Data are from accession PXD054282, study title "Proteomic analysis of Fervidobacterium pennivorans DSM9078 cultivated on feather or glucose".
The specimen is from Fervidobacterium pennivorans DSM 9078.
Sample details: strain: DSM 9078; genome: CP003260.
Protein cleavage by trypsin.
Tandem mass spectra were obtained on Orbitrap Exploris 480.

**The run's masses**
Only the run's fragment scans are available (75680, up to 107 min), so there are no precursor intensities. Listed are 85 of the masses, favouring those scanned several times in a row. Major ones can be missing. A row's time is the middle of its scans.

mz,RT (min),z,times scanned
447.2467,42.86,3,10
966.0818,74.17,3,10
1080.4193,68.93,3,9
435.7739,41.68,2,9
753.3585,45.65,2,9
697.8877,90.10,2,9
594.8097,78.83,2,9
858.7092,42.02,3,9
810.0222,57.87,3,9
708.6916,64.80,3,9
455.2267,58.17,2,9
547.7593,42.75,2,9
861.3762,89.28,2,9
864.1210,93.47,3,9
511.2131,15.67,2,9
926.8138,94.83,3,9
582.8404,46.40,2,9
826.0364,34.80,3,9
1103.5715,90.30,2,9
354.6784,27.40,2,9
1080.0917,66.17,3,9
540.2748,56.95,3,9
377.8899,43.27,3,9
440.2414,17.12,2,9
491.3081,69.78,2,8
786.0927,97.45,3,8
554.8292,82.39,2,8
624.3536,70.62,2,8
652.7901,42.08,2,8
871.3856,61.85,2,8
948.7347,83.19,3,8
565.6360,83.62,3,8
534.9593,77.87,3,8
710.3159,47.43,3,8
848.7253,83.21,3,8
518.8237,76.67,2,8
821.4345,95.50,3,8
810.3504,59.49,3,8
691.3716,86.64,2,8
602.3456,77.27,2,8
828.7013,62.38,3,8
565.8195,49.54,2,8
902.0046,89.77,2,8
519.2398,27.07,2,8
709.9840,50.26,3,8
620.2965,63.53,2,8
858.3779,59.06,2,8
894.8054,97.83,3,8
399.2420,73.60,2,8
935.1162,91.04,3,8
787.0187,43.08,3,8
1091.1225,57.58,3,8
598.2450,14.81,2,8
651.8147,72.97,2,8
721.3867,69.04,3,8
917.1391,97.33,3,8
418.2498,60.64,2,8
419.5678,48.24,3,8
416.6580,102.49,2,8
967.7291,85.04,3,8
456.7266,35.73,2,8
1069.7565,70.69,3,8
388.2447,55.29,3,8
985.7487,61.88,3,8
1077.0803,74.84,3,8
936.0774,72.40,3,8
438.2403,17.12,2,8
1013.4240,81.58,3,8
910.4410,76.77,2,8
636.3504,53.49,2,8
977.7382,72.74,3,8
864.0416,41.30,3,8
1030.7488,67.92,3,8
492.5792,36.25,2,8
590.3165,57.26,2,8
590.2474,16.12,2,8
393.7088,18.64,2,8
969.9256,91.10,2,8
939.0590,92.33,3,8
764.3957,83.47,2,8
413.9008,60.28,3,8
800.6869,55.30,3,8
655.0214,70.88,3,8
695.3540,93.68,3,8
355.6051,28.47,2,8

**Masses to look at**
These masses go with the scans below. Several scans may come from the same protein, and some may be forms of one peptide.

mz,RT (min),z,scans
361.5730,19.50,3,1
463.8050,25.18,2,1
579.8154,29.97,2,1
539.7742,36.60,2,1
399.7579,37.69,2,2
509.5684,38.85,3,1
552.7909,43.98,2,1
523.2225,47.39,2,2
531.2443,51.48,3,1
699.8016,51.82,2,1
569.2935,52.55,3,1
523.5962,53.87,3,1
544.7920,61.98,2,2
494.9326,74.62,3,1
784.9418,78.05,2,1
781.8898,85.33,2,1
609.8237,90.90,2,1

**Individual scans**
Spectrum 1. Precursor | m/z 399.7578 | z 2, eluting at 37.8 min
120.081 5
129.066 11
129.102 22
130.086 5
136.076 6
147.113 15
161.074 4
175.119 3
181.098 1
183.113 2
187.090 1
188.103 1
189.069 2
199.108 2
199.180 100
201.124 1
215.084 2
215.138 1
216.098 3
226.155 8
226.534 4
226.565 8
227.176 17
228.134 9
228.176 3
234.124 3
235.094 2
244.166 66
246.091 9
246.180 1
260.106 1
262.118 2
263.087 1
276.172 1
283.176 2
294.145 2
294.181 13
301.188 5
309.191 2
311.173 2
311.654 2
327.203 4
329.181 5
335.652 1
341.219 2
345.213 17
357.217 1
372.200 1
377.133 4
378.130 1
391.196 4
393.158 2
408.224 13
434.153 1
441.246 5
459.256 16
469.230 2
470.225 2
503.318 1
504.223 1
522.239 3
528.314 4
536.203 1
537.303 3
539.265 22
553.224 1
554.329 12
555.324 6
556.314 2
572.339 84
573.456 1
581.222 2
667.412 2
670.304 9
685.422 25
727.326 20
Assignments: y1 147.11; y2 244.17; y3 345.21; y4 459.26; y5 572.34; y6 685.42; b2 227.18; y1-H2O 129.10; y1-NH3 130.09; y2-H2O 226.16; y3-H2O 327.20; y4-H2O 441.25; y5-H2O 554.33; y6-H2O 667.41; a2 199.18; internal TP-H2O 181.10; internal NT-CO 188.10; internal TP 199.11; internal NT 216.10; internal IN 228.13; internal INT-H2O 311.17; internal INT 329.18; internal IIN 341.22
Suggested sequence: LIINTPK (98%)
Probably mixed in: AGMMNFK [z=2] - b2 129.07; b3 260.11; y2 294.18; y3 408.22; y4 539.27; y5 670.30; y6 727.33

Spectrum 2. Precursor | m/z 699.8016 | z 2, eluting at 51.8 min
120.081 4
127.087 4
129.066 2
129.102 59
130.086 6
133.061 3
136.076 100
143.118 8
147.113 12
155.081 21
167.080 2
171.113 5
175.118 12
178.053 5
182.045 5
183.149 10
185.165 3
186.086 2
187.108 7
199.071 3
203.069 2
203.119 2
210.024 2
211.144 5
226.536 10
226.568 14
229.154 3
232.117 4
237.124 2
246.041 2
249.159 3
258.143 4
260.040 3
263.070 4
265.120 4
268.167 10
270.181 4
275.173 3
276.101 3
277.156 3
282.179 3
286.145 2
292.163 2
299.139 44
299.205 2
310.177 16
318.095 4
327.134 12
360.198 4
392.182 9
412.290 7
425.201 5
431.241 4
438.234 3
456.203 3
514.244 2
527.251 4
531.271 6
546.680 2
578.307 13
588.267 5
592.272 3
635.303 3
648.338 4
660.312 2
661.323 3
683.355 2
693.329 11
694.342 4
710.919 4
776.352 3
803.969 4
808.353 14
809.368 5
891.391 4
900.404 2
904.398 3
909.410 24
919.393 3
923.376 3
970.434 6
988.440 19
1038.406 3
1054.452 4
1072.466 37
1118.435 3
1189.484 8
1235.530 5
Assignments: y1 175.12; y3 360.20; y4 431.24; y5 578.31; y6 693.33; y7 808.35; y8 909.41; y9 1072.47; y10 1235.53; b2 327.13; y8-H2O 891.39; y9-H2O 1054.45; a2 299.14; internal AG 129.07; internal GQ 186.09; internal YT-CO 237.12; internal YT 265.12; immonium F 120.08; immonium Y 136.08
Suggested sequence: YYYTDDFAGQR (99%)

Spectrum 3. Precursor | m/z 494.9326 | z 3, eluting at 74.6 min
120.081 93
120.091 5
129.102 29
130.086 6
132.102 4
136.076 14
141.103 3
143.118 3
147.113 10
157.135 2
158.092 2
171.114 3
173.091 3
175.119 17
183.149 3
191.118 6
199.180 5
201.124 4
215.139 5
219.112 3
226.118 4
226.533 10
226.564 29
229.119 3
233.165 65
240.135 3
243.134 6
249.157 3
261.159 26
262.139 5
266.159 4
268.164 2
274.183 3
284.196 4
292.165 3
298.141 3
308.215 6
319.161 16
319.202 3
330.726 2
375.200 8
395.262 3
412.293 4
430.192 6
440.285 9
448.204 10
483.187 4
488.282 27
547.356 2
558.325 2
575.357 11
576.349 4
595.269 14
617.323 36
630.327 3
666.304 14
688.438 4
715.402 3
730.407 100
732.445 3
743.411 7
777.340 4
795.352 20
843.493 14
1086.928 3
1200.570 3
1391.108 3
Assignments: y1 147.11; y2 262.14; y3 319.16; y4 448.20; y5 595.27; y5^2 298.14; y6 666.30; y7 795.35; b2 292.17; b5 575.36; b6 688.44; y1-H2O 129.10; y1-NH3 130.09; y4-H2O 430.19; y7-H2O 777.34; b5-NH3 558.33; a5 547.36; internal LGL 284.20; internal KLGL 412.29; immonium F 120.08; immonium Y 136.08
Suggested sequence: YKLGLIEAFEGDK (99%)
Probably mixed in: FLLELAER [z=2] - y1 175.12; b2 261.16; y3 375.20; y4 488.28; y5 617.32; y6 730.41; y7 843.49

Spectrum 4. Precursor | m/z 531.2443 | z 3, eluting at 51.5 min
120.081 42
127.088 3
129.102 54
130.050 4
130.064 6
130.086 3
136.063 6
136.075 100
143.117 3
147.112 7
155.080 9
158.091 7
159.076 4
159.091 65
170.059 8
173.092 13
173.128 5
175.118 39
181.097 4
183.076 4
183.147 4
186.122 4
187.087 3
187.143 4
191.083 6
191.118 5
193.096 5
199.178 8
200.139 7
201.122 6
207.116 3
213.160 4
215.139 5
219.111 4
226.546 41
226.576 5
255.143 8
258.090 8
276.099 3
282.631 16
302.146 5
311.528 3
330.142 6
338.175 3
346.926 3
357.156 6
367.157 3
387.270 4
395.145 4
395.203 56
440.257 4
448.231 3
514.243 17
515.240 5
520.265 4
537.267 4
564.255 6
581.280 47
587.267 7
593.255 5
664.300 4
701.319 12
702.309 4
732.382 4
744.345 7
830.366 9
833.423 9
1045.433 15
Assignments: y1 175.12; y3 395.20; y4 581.28; y5 744.35; y8 1045.43; y9^2 587.27; y1-NH3 158.09; y4-NH3 564.26; y4-NH3^2 282.63; b2-H2O 183.08; b3-H2O 330.14; b7-H2O 701.32; b7-NH3 702.31; b8-H2O 830.37; a2 173.09; internal KG 186.12; internal AF-CO 191.12; internal AK 200.14; internal AF 219.11; immonium F 120.08; immonium Y 136.08; immonium W 159.09
Suggested sequence: EAFAKGDEYWGYR (95%)

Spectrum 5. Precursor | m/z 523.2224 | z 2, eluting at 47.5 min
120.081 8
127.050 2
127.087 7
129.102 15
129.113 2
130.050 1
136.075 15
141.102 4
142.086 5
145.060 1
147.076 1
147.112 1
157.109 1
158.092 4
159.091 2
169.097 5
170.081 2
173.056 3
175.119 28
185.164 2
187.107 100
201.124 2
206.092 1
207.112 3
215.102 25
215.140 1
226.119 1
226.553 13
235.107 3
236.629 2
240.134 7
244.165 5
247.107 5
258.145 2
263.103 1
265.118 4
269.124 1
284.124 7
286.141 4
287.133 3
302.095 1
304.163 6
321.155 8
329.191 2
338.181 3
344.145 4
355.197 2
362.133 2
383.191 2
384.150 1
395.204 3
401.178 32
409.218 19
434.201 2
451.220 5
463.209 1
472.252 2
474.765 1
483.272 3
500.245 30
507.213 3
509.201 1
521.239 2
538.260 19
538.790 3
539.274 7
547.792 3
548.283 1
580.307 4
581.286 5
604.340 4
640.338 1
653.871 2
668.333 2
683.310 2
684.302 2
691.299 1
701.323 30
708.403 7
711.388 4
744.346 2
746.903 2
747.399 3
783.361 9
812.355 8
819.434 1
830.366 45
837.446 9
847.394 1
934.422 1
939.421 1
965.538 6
Relative to scan 4, this peptide measures about 546.28 Da lighter. Recurring here: that scan's y1, y3, y4 and y5.
Assignments: y1 175.12; y2 338.18; y3 395.20; y4 581.29; y5 744.35; b2 173.06; b3 302.10; y1-H2O 157.11; y1-NH3 158.09; y2-NH3 321.16; a2 145.06; immonium R 129.11; immonium Y 136.08; immonium W 159.09
Suggested sequence: GDEYWGYR (90%)

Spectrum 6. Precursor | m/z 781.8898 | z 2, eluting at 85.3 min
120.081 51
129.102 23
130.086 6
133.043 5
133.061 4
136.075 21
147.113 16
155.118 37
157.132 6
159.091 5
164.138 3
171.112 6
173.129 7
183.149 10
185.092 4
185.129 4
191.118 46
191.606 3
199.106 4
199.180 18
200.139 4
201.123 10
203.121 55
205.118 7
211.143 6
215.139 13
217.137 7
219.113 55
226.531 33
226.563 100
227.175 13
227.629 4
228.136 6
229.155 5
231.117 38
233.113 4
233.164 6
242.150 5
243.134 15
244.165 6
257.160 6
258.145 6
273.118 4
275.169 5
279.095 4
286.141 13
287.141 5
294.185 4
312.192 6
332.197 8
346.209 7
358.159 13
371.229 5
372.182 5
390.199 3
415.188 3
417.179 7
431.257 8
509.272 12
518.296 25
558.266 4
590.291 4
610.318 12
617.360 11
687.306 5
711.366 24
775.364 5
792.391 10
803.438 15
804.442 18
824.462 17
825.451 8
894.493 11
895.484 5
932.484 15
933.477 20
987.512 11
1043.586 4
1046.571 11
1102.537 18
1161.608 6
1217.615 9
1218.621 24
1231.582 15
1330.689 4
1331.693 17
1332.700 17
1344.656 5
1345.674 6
Assignments: y1 147.11; y2 275.17; y3 346.21; y4 509.27; y5 610.32; y6 711.37; y7 824.46; y8 987.51; y9 1102.54; y10 1231.58; y11 1344.66; b2 219.11; b3 332.20; y1-H2O 129.10; y1-NH3 130.09; y2-H2O 257.16; y2-NH3 258.15; a2 191.12; internal LED 358.16; internal FLE 390.20; immonium F 120.08; immonium Y 136.08
Suggested sequence: AFLEDYLTTYAQK (99%)

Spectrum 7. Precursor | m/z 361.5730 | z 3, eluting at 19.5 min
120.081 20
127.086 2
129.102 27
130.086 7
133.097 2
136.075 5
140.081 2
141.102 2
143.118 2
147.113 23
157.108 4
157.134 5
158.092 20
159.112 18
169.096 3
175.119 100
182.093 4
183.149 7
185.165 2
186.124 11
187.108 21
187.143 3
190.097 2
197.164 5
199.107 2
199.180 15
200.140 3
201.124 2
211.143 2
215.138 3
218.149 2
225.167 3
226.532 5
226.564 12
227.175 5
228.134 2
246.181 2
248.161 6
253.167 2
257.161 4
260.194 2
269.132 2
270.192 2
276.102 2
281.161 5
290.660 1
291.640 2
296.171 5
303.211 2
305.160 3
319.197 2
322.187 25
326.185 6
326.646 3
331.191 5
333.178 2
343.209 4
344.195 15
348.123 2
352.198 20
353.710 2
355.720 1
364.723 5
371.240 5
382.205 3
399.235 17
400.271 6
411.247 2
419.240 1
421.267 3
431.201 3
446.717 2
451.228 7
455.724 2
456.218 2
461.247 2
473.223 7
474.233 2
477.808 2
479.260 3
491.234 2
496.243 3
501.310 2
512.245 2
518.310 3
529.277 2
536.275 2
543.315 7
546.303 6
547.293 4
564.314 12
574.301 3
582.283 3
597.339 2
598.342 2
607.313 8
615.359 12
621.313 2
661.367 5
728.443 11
Assignments: y1 175.12; y2 303.21; y3 400.27; y4 501.31; y5 615.36; y6 728.44; y6^2 364.72; y7^2 421.27; y8^2 477.81; y1-H2O 157.11; y1-NH3 158.09; y5-H2O 597.34; y5-NH3 598.34; y6-H2O^2 355.72
Suggested sequence: KLIINTPKR (99%)

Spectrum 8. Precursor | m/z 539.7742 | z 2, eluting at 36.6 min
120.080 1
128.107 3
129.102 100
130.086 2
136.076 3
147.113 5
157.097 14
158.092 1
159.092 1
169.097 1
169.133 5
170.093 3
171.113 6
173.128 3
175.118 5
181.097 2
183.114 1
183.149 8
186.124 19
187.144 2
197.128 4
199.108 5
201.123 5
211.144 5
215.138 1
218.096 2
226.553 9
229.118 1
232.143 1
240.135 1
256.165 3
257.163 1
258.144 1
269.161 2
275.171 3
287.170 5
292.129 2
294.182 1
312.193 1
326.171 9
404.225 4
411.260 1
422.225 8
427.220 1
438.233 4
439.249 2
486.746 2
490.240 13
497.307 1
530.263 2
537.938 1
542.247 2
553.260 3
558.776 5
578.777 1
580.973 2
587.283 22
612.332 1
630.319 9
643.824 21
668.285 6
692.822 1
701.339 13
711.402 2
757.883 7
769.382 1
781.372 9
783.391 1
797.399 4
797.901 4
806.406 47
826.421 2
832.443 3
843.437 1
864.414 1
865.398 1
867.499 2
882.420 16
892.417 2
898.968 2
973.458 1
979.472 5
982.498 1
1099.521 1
Assignments: y1 147.11; y2 275.17; y3 438.23; y4 553.26; y5 668.29; y6 781.37; y7 882.42; y8 979.47; y8^2 490.24; b2 197.13; b4 411.26; y1-H2O 129.10; y1-NH3 130.09; y2-NH3 258.14; y7-H2O 864.41; y7-NH3 865.40; a2 169.13; immonium Y 136.08
Suggested sequence: VPTIDDYQK (99%)

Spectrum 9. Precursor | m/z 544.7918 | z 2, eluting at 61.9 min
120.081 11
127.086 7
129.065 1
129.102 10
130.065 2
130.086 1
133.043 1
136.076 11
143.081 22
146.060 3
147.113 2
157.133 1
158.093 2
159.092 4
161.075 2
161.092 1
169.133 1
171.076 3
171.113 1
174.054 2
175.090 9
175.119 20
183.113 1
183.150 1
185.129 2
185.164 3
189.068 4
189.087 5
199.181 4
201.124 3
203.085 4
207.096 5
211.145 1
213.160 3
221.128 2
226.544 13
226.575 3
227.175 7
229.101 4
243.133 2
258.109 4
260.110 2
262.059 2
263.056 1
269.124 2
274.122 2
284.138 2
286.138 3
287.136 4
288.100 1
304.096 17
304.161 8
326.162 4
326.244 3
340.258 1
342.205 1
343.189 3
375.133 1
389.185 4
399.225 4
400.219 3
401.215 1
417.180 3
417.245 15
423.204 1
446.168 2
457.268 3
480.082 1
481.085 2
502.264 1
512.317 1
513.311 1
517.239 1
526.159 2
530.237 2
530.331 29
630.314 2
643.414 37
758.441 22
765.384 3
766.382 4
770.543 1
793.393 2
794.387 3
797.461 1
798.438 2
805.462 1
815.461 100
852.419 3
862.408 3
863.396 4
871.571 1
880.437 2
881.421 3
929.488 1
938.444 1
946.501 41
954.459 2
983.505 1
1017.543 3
Assignments: y1 175.12; y2 304.16; y3 417.25; y4 530.33; y5 643.41; y6 758.44; y7 815.46; y8 946.50; y9 1017.54; b2 143.08; b3 274.12; b5 446.17; y1-NH3 158.09; y2-NH3 287.14; y3-NH3 400.22; y4-H2O 512.32; y7-NH3 798.44; y7-H2O^2 399.23; internal MG-CO 161.08; internal AM-CO 175.09; internal MG 189.07; internal IL-CO 199.18; internal AM 203.09; internal IL 227.18; internal IE 243.13; internal GDI 286.14; internal MGD 304.10; internal ILI 340.26; internal DIL 342.21; internal AMGD 375.13; internal MGDI 417.18
Suggested sequence: AAMGDILIER (99%)

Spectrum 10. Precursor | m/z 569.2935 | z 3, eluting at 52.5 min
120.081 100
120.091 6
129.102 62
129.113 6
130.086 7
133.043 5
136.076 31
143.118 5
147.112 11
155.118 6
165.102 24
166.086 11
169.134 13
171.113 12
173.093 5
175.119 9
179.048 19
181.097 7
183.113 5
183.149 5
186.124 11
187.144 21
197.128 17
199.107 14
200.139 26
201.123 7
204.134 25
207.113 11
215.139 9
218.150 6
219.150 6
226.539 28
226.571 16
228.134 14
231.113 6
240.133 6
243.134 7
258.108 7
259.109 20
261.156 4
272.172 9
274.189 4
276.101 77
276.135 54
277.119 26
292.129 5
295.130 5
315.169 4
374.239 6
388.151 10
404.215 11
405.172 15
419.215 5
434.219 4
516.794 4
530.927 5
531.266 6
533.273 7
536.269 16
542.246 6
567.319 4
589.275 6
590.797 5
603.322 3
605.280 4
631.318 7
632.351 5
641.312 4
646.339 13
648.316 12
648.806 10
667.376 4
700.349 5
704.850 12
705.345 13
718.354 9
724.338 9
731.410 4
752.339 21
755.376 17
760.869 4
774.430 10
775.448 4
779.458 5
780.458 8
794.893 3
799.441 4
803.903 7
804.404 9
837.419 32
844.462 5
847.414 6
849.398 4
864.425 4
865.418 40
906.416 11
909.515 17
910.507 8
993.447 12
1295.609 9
Relative to scan 8, the neutral mass is about 627.32 Da heavier. Shared peaks include scan 8's b2 and y1. Shifted by that mass, divided by the ion's charge: that scan's y5 to 1295.61 (y11 here), y8^2 to 803.90 (y14^2 here).
Assignments: y1 147.11; y2 204.13; y4 404.22; y6 646.34; y7 774.43; y9^2 533.27; y10^2 590.80; y11 1295.61; y11^2 648.32; y12^2 704.85; y13^2 755.38; y14^2 803.90; y14^3 536.27; b2 197.13; b6 641.31; y1-H2O 129.10; y1-NH3 130.09; y2-H2O 186.12; y3-H2O 315.17; y14-H2O^2 794.89; a2 169.13; immonium Y 136.08; y14^2+i 804.40
Suggested sequence: VPTIDDYQKLEAEGK (99%)

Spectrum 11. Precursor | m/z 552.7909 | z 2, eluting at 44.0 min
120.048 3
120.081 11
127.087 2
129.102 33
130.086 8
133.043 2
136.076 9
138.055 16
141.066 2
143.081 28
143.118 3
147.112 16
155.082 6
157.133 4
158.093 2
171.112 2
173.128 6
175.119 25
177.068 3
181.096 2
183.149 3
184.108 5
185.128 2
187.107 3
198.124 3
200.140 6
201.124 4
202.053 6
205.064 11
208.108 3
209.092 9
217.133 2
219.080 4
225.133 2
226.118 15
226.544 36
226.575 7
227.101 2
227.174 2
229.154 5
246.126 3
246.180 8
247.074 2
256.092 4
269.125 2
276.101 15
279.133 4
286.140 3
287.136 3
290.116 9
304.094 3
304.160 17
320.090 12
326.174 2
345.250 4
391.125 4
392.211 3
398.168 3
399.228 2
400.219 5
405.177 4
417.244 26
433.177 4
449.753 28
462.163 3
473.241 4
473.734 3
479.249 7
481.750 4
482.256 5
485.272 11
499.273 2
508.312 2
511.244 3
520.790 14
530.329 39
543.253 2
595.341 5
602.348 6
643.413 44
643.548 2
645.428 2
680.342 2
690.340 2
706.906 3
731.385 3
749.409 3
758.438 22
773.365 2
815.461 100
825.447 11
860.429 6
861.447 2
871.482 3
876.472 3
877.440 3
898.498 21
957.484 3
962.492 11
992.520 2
Against scan 9, the neutral mass is about 16.00 Da heavier. Shared peaks include that scan's b2, y1, y2, y3, y4, y5, y6 and y7. Moved by the same mass: that scan's b3 to 290.12, b5 to 462.16, y8 to 962.49.
Assignments: y1 175.12; y2 304.16; y3 417.24; y4 530.33; y5 643.41; y6 758.44; y7 815.46; y8 962.49; y8^2 481.75; b2 143.08; b3 290.12; b5 462.16; y1-NH3 158.09; y2-NH3 287.14; y3-NH3 400.22; y8-CH4SO 898.50; y8-CH4SO^2 449.75; y8-NH3^2 473.24; b3-CH4SO 226.12; b5-CH4SO 398.17; precursor-CH4SO^2 520.79; internal M(ox)G-CO 177.07; internal M(ox)G 205.06; internal AM(ox) 219.08; internal IL 227.17; internal AM(ox)G 276.10; internal GDI 286.14; internal M(ox)GD 320.09; internal AM(ox)GD 391.13; internal M(ox)GDI 433.18; y8^2+i 482.26
Suggested sequence: AAM(ox)GDILIER (99%)

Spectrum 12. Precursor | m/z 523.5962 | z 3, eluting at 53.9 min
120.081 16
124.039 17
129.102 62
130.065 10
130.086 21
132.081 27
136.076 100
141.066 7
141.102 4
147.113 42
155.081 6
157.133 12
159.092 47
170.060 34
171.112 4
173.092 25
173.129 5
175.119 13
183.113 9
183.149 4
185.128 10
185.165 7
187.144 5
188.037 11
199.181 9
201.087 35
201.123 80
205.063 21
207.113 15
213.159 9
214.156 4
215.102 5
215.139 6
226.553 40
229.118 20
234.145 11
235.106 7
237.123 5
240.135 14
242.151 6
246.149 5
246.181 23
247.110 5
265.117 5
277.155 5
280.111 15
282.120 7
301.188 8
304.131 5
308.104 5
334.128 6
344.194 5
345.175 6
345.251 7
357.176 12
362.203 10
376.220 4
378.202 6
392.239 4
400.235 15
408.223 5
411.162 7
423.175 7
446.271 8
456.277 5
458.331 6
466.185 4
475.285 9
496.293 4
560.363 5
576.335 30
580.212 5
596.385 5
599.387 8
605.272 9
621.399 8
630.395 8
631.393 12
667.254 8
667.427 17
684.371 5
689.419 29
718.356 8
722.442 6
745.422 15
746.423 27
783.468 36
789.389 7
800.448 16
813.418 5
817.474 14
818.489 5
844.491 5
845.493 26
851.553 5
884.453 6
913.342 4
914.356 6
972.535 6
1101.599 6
Assignments: y1 147.11; y2 246.18; y3 345.25; y3^2 173.13; y4 458.33; y5 621.40; y6 722.44; y8 972.54; y9 1101.60; y1-H2O 129.10; y1-NH3 130.09; internal SGH 282.12; internal YLV 376.22; internal TYL 378.20; internal SGHE 411.16; immonium Y 136.08; immonium W 159.09
Suggested sequence: WSGHESYTYLVVK (98%)

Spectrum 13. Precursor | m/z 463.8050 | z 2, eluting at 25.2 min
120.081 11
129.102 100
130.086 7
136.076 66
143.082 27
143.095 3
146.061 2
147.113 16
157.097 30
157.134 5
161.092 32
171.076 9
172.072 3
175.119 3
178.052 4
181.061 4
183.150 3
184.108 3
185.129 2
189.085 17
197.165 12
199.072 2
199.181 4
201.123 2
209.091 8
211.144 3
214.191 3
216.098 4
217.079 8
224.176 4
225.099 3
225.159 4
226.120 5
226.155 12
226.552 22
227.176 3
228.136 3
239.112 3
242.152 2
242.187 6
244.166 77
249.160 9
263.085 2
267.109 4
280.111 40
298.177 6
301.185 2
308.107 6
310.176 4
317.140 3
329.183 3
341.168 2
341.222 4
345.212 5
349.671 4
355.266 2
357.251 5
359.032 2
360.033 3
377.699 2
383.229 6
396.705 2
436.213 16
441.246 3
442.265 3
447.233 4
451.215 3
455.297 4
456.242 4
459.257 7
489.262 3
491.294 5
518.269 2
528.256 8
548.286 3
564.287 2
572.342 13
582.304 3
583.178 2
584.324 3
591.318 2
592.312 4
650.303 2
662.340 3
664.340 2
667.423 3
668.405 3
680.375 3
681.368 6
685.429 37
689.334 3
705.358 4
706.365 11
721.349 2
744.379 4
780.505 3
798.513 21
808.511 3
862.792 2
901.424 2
Relative to scan 1, the neutral mass is about 128.09 Da heavier. Recurring here: scan 1's y1, y2, y3, y4, y5 and y6. Shifted by that mass: scan 1's b2 to 355.27 (b3 here).
Assignments: y1 147.11; y2 244.17; y3 345.21; y4 459.26; y5 572.34; y6 685.43; y7 798.51; b2 242.19; b3 355.27; b7 780.51; y1-H2O 129.10; y1-NH3 130.09; y2-H2O 226.16; y4-H2O 441.25; y6-H2O 667.42; y6-NH3 668.41; b2-H2O 224.18; b2-NH3 225.16; a2 214.19; precursor-NH3^2 455.30; internal INT 329.18; internal IIN 341.22; internal IINT 442.27
Suggested sequence: KLIINTPK (99%)

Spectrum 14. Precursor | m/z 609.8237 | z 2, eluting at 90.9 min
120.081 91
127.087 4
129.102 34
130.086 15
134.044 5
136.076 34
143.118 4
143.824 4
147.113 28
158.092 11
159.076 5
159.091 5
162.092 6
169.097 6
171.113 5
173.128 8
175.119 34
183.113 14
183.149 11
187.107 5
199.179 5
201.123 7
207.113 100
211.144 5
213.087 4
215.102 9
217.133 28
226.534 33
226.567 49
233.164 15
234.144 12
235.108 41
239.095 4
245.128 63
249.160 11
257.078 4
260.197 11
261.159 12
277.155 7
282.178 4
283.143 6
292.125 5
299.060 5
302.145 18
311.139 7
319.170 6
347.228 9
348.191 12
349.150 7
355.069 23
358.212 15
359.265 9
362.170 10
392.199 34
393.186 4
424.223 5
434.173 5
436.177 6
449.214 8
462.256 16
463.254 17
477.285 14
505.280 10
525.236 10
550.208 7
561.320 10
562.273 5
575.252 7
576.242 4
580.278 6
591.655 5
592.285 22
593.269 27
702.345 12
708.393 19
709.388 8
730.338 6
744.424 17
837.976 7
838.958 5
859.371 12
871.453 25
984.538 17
Assignments: y1 147.11; y2 234.14; y3 347.23; y4 462.26; y5 561.32; y6 708.39; y7 871.45; y8 984.54; b2 235.11; b3 348.19; y1-H2O 129.10; y1-NH3 130.09; a2 207.11; internal FVD 362.17; internal FLY 424.22; internal YFVD 525.24; immonium F 120.08; immonium Y 136.08
Suggested sequence: SFLYFVDISK (99%)

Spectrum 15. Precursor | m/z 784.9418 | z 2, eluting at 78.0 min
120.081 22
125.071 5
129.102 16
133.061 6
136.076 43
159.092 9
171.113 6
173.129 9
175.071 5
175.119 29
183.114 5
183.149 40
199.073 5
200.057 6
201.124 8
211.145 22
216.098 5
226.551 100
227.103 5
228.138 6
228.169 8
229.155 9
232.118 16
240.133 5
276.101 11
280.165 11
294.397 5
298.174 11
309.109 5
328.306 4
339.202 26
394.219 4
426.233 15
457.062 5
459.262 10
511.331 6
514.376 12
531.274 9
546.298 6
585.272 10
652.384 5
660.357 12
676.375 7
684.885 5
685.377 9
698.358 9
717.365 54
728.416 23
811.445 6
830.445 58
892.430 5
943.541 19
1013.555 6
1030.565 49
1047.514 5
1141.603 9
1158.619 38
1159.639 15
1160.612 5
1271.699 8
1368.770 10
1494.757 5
Assignments: y1 175.12; y4 459.26; y5 546.30; y7 717.37; y8 830.45; y9 943.54; y10 1030.57; y11 1158.62; y12 1271.70; y13 1368.77; y13^2 684.89; b2 201.12; b3 298.17; y10-NH3 1013.56; y11-NH3 1141.60; y13-NH3^2 676.38; b2-H2O 183.11; b3-H2O 280.17; a2 173.13; internal PLQ 339.20; internal SPLQ 426.23
Suggested sequence: LSPLQSLIGNSQGVR (99%)

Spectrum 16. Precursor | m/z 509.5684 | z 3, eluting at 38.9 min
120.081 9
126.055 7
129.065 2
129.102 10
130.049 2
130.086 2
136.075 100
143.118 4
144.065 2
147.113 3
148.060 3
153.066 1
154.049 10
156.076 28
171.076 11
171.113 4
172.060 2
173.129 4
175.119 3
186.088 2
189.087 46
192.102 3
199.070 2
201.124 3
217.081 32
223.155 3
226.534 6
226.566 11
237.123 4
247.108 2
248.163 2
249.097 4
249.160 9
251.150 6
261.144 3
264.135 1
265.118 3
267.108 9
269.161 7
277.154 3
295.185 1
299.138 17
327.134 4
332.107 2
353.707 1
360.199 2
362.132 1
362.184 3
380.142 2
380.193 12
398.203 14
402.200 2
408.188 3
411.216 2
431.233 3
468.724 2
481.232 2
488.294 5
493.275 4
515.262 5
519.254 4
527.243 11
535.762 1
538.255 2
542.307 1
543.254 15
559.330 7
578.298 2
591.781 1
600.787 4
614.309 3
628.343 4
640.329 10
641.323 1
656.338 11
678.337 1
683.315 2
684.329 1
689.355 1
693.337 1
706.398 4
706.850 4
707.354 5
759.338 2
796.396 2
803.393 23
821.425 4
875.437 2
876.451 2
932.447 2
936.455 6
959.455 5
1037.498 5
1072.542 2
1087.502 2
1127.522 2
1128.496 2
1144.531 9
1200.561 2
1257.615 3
Against scan 2, this peptide measures about 128.09 Da heavier. Shared peaks include scan 2's b2. Moved by the same mass: scan 2's y3 to 488.29 (y4 here), y4 to 559.33 (y5 here), y5 to 706.40 (y6 here), y6 to 821.43 (y7 here), y7 to 936.46 (y8 here).
Assignments: y1 147.11; y4 488.29; y5 559.33; y6 706.40; y6^2 353.71; y7 821.43; y7^2 411.22; y8 936.46; y8^2 468.72; y9 1037.50; y9^2 519.25; y10 1200.56; y10^2 600.79; b2 327.13; y1-H2O 129.10; y1-NH3 130.09; y5-NH3 542.31; y10-H2O^2 591.78; a2 299.14; internal TDD 332.11; internal YTD-H2O 362.13; internal YTD 380.14; immonium F 120.08; immonium Y 136.08
Suggested sequence: YYYTDDFAGQRK (99%)

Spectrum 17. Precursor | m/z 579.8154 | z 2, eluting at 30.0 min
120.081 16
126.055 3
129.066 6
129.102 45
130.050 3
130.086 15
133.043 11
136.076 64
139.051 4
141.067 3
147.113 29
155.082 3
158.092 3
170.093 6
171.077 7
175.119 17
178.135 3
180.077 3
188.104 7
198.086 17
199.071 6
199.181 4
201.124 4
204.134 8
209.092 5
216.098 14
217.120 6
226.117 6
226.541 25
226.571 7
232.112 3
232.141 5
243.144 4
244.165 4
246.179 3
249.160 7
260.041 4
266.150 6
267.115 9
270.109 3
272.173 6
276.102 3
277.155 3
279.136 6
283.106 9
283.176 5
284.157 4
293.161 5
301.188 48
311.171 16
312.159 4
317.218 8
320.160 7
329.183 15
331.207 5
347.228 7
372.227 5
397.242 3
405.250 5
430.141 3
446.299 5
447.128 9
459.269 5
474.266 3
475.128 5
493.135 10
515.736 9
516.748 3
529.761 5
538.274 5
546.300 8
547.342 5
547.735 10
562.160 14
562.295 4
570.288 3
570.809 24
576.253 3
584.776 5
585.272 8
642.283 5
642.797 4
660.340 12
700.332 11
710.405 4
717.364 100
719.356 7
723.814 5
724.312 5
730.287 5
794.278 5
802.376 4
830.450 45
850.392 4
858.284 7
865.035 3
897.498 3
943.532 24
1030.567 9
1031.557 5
Compared with scan 15, the neutral mass is about 410.25 Da lighter. Shared peaks include scan 15's y1, y4, y5, y7, y8, y9 and y10.
Assignments: y1 175.12; y3 331.21; y4 459.27; y5 546.30; y6 660.34; y7 717.36; y8 830.45; y9 943.53; y10 1030.57; b2 216.10; b3 329.18; y1-NH3 158.09; y7-NH3 700.33; b2-H2O 198.09; b2-NH3 199.07; b3-H2O 311.17; b3-NH3 312.16; a2 188.10; a3 301.19; precursor-H2O^2 570.81
Suggested sequence: QSLIGNSQGVR (99%)

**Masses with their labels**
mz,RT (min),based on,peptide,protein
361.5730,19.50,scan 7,KLIINTPKR,Uncharacterized protein (H9UAC0)
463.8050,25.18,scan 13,KLIINTPK,Uncharacterized protein (H9UAC0)
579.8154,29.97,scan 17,QSLIGNSQGVR,Uncharacterized protein (H9UAC0)
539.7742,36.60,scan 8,VPTIDDYQK,Uncharacterized protein (H9UAC0)
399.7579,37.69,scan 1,LIINTPK,Uncharacterized protein (H9UAC0)
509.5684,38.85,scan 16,YYYTDDFAGQRK,Uncharacterized protein (H9UAC0)
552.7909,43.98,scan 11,AAM(ox)GDILIER,Uncharacterized protein (H9UAC0)
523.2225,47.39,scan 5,GDEYWGYR,Uncharacterized protein (H9UAC0)
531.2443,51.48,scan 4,EAFAKGDEYWGYR,Uncharacterized protein (H9UAC0)
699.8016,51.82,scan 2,YYYTDDFAGQR,Uncharacterized protein (H9UAC0)
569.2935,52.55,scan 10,VPTIDDYQKLEAEGK,Uncharacterized protein (H9UAC0)
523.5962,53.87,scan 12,WSGHESYTYLVVK,Uncharacterized protein (H9UAC0)
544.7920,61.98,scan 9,AAMGDILIER,Uncharacterized protein (H9UAC0)
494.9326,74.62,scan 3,YKLGLIEAFEGDK,Uncharacterized protein (H9UAC0)
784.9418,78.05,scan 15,LSPLQSLIGNSQGVR,Uncharacterized protein (H9UAC0)
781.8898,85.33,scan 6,AFLEDYLTTYAQK,Uncharacterized protein (H9UAC0)
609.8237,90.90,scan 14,SFLYFVDISK,Uncharacterized protein (H9UAC0)

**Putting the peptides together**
- Scans 1, 2, 3, 4, 5, 6, 7, 8, 9, 10, 11, 12, 13, 14, 15, 16 and 17: 16 peptides of Uncharacterized protein (Ferpe_0322, H9UAC0). These scans cover residues 23-35, 62-73, 117-131, 135-170, 235-243, 273-297 and 318-330 of its 330 residues.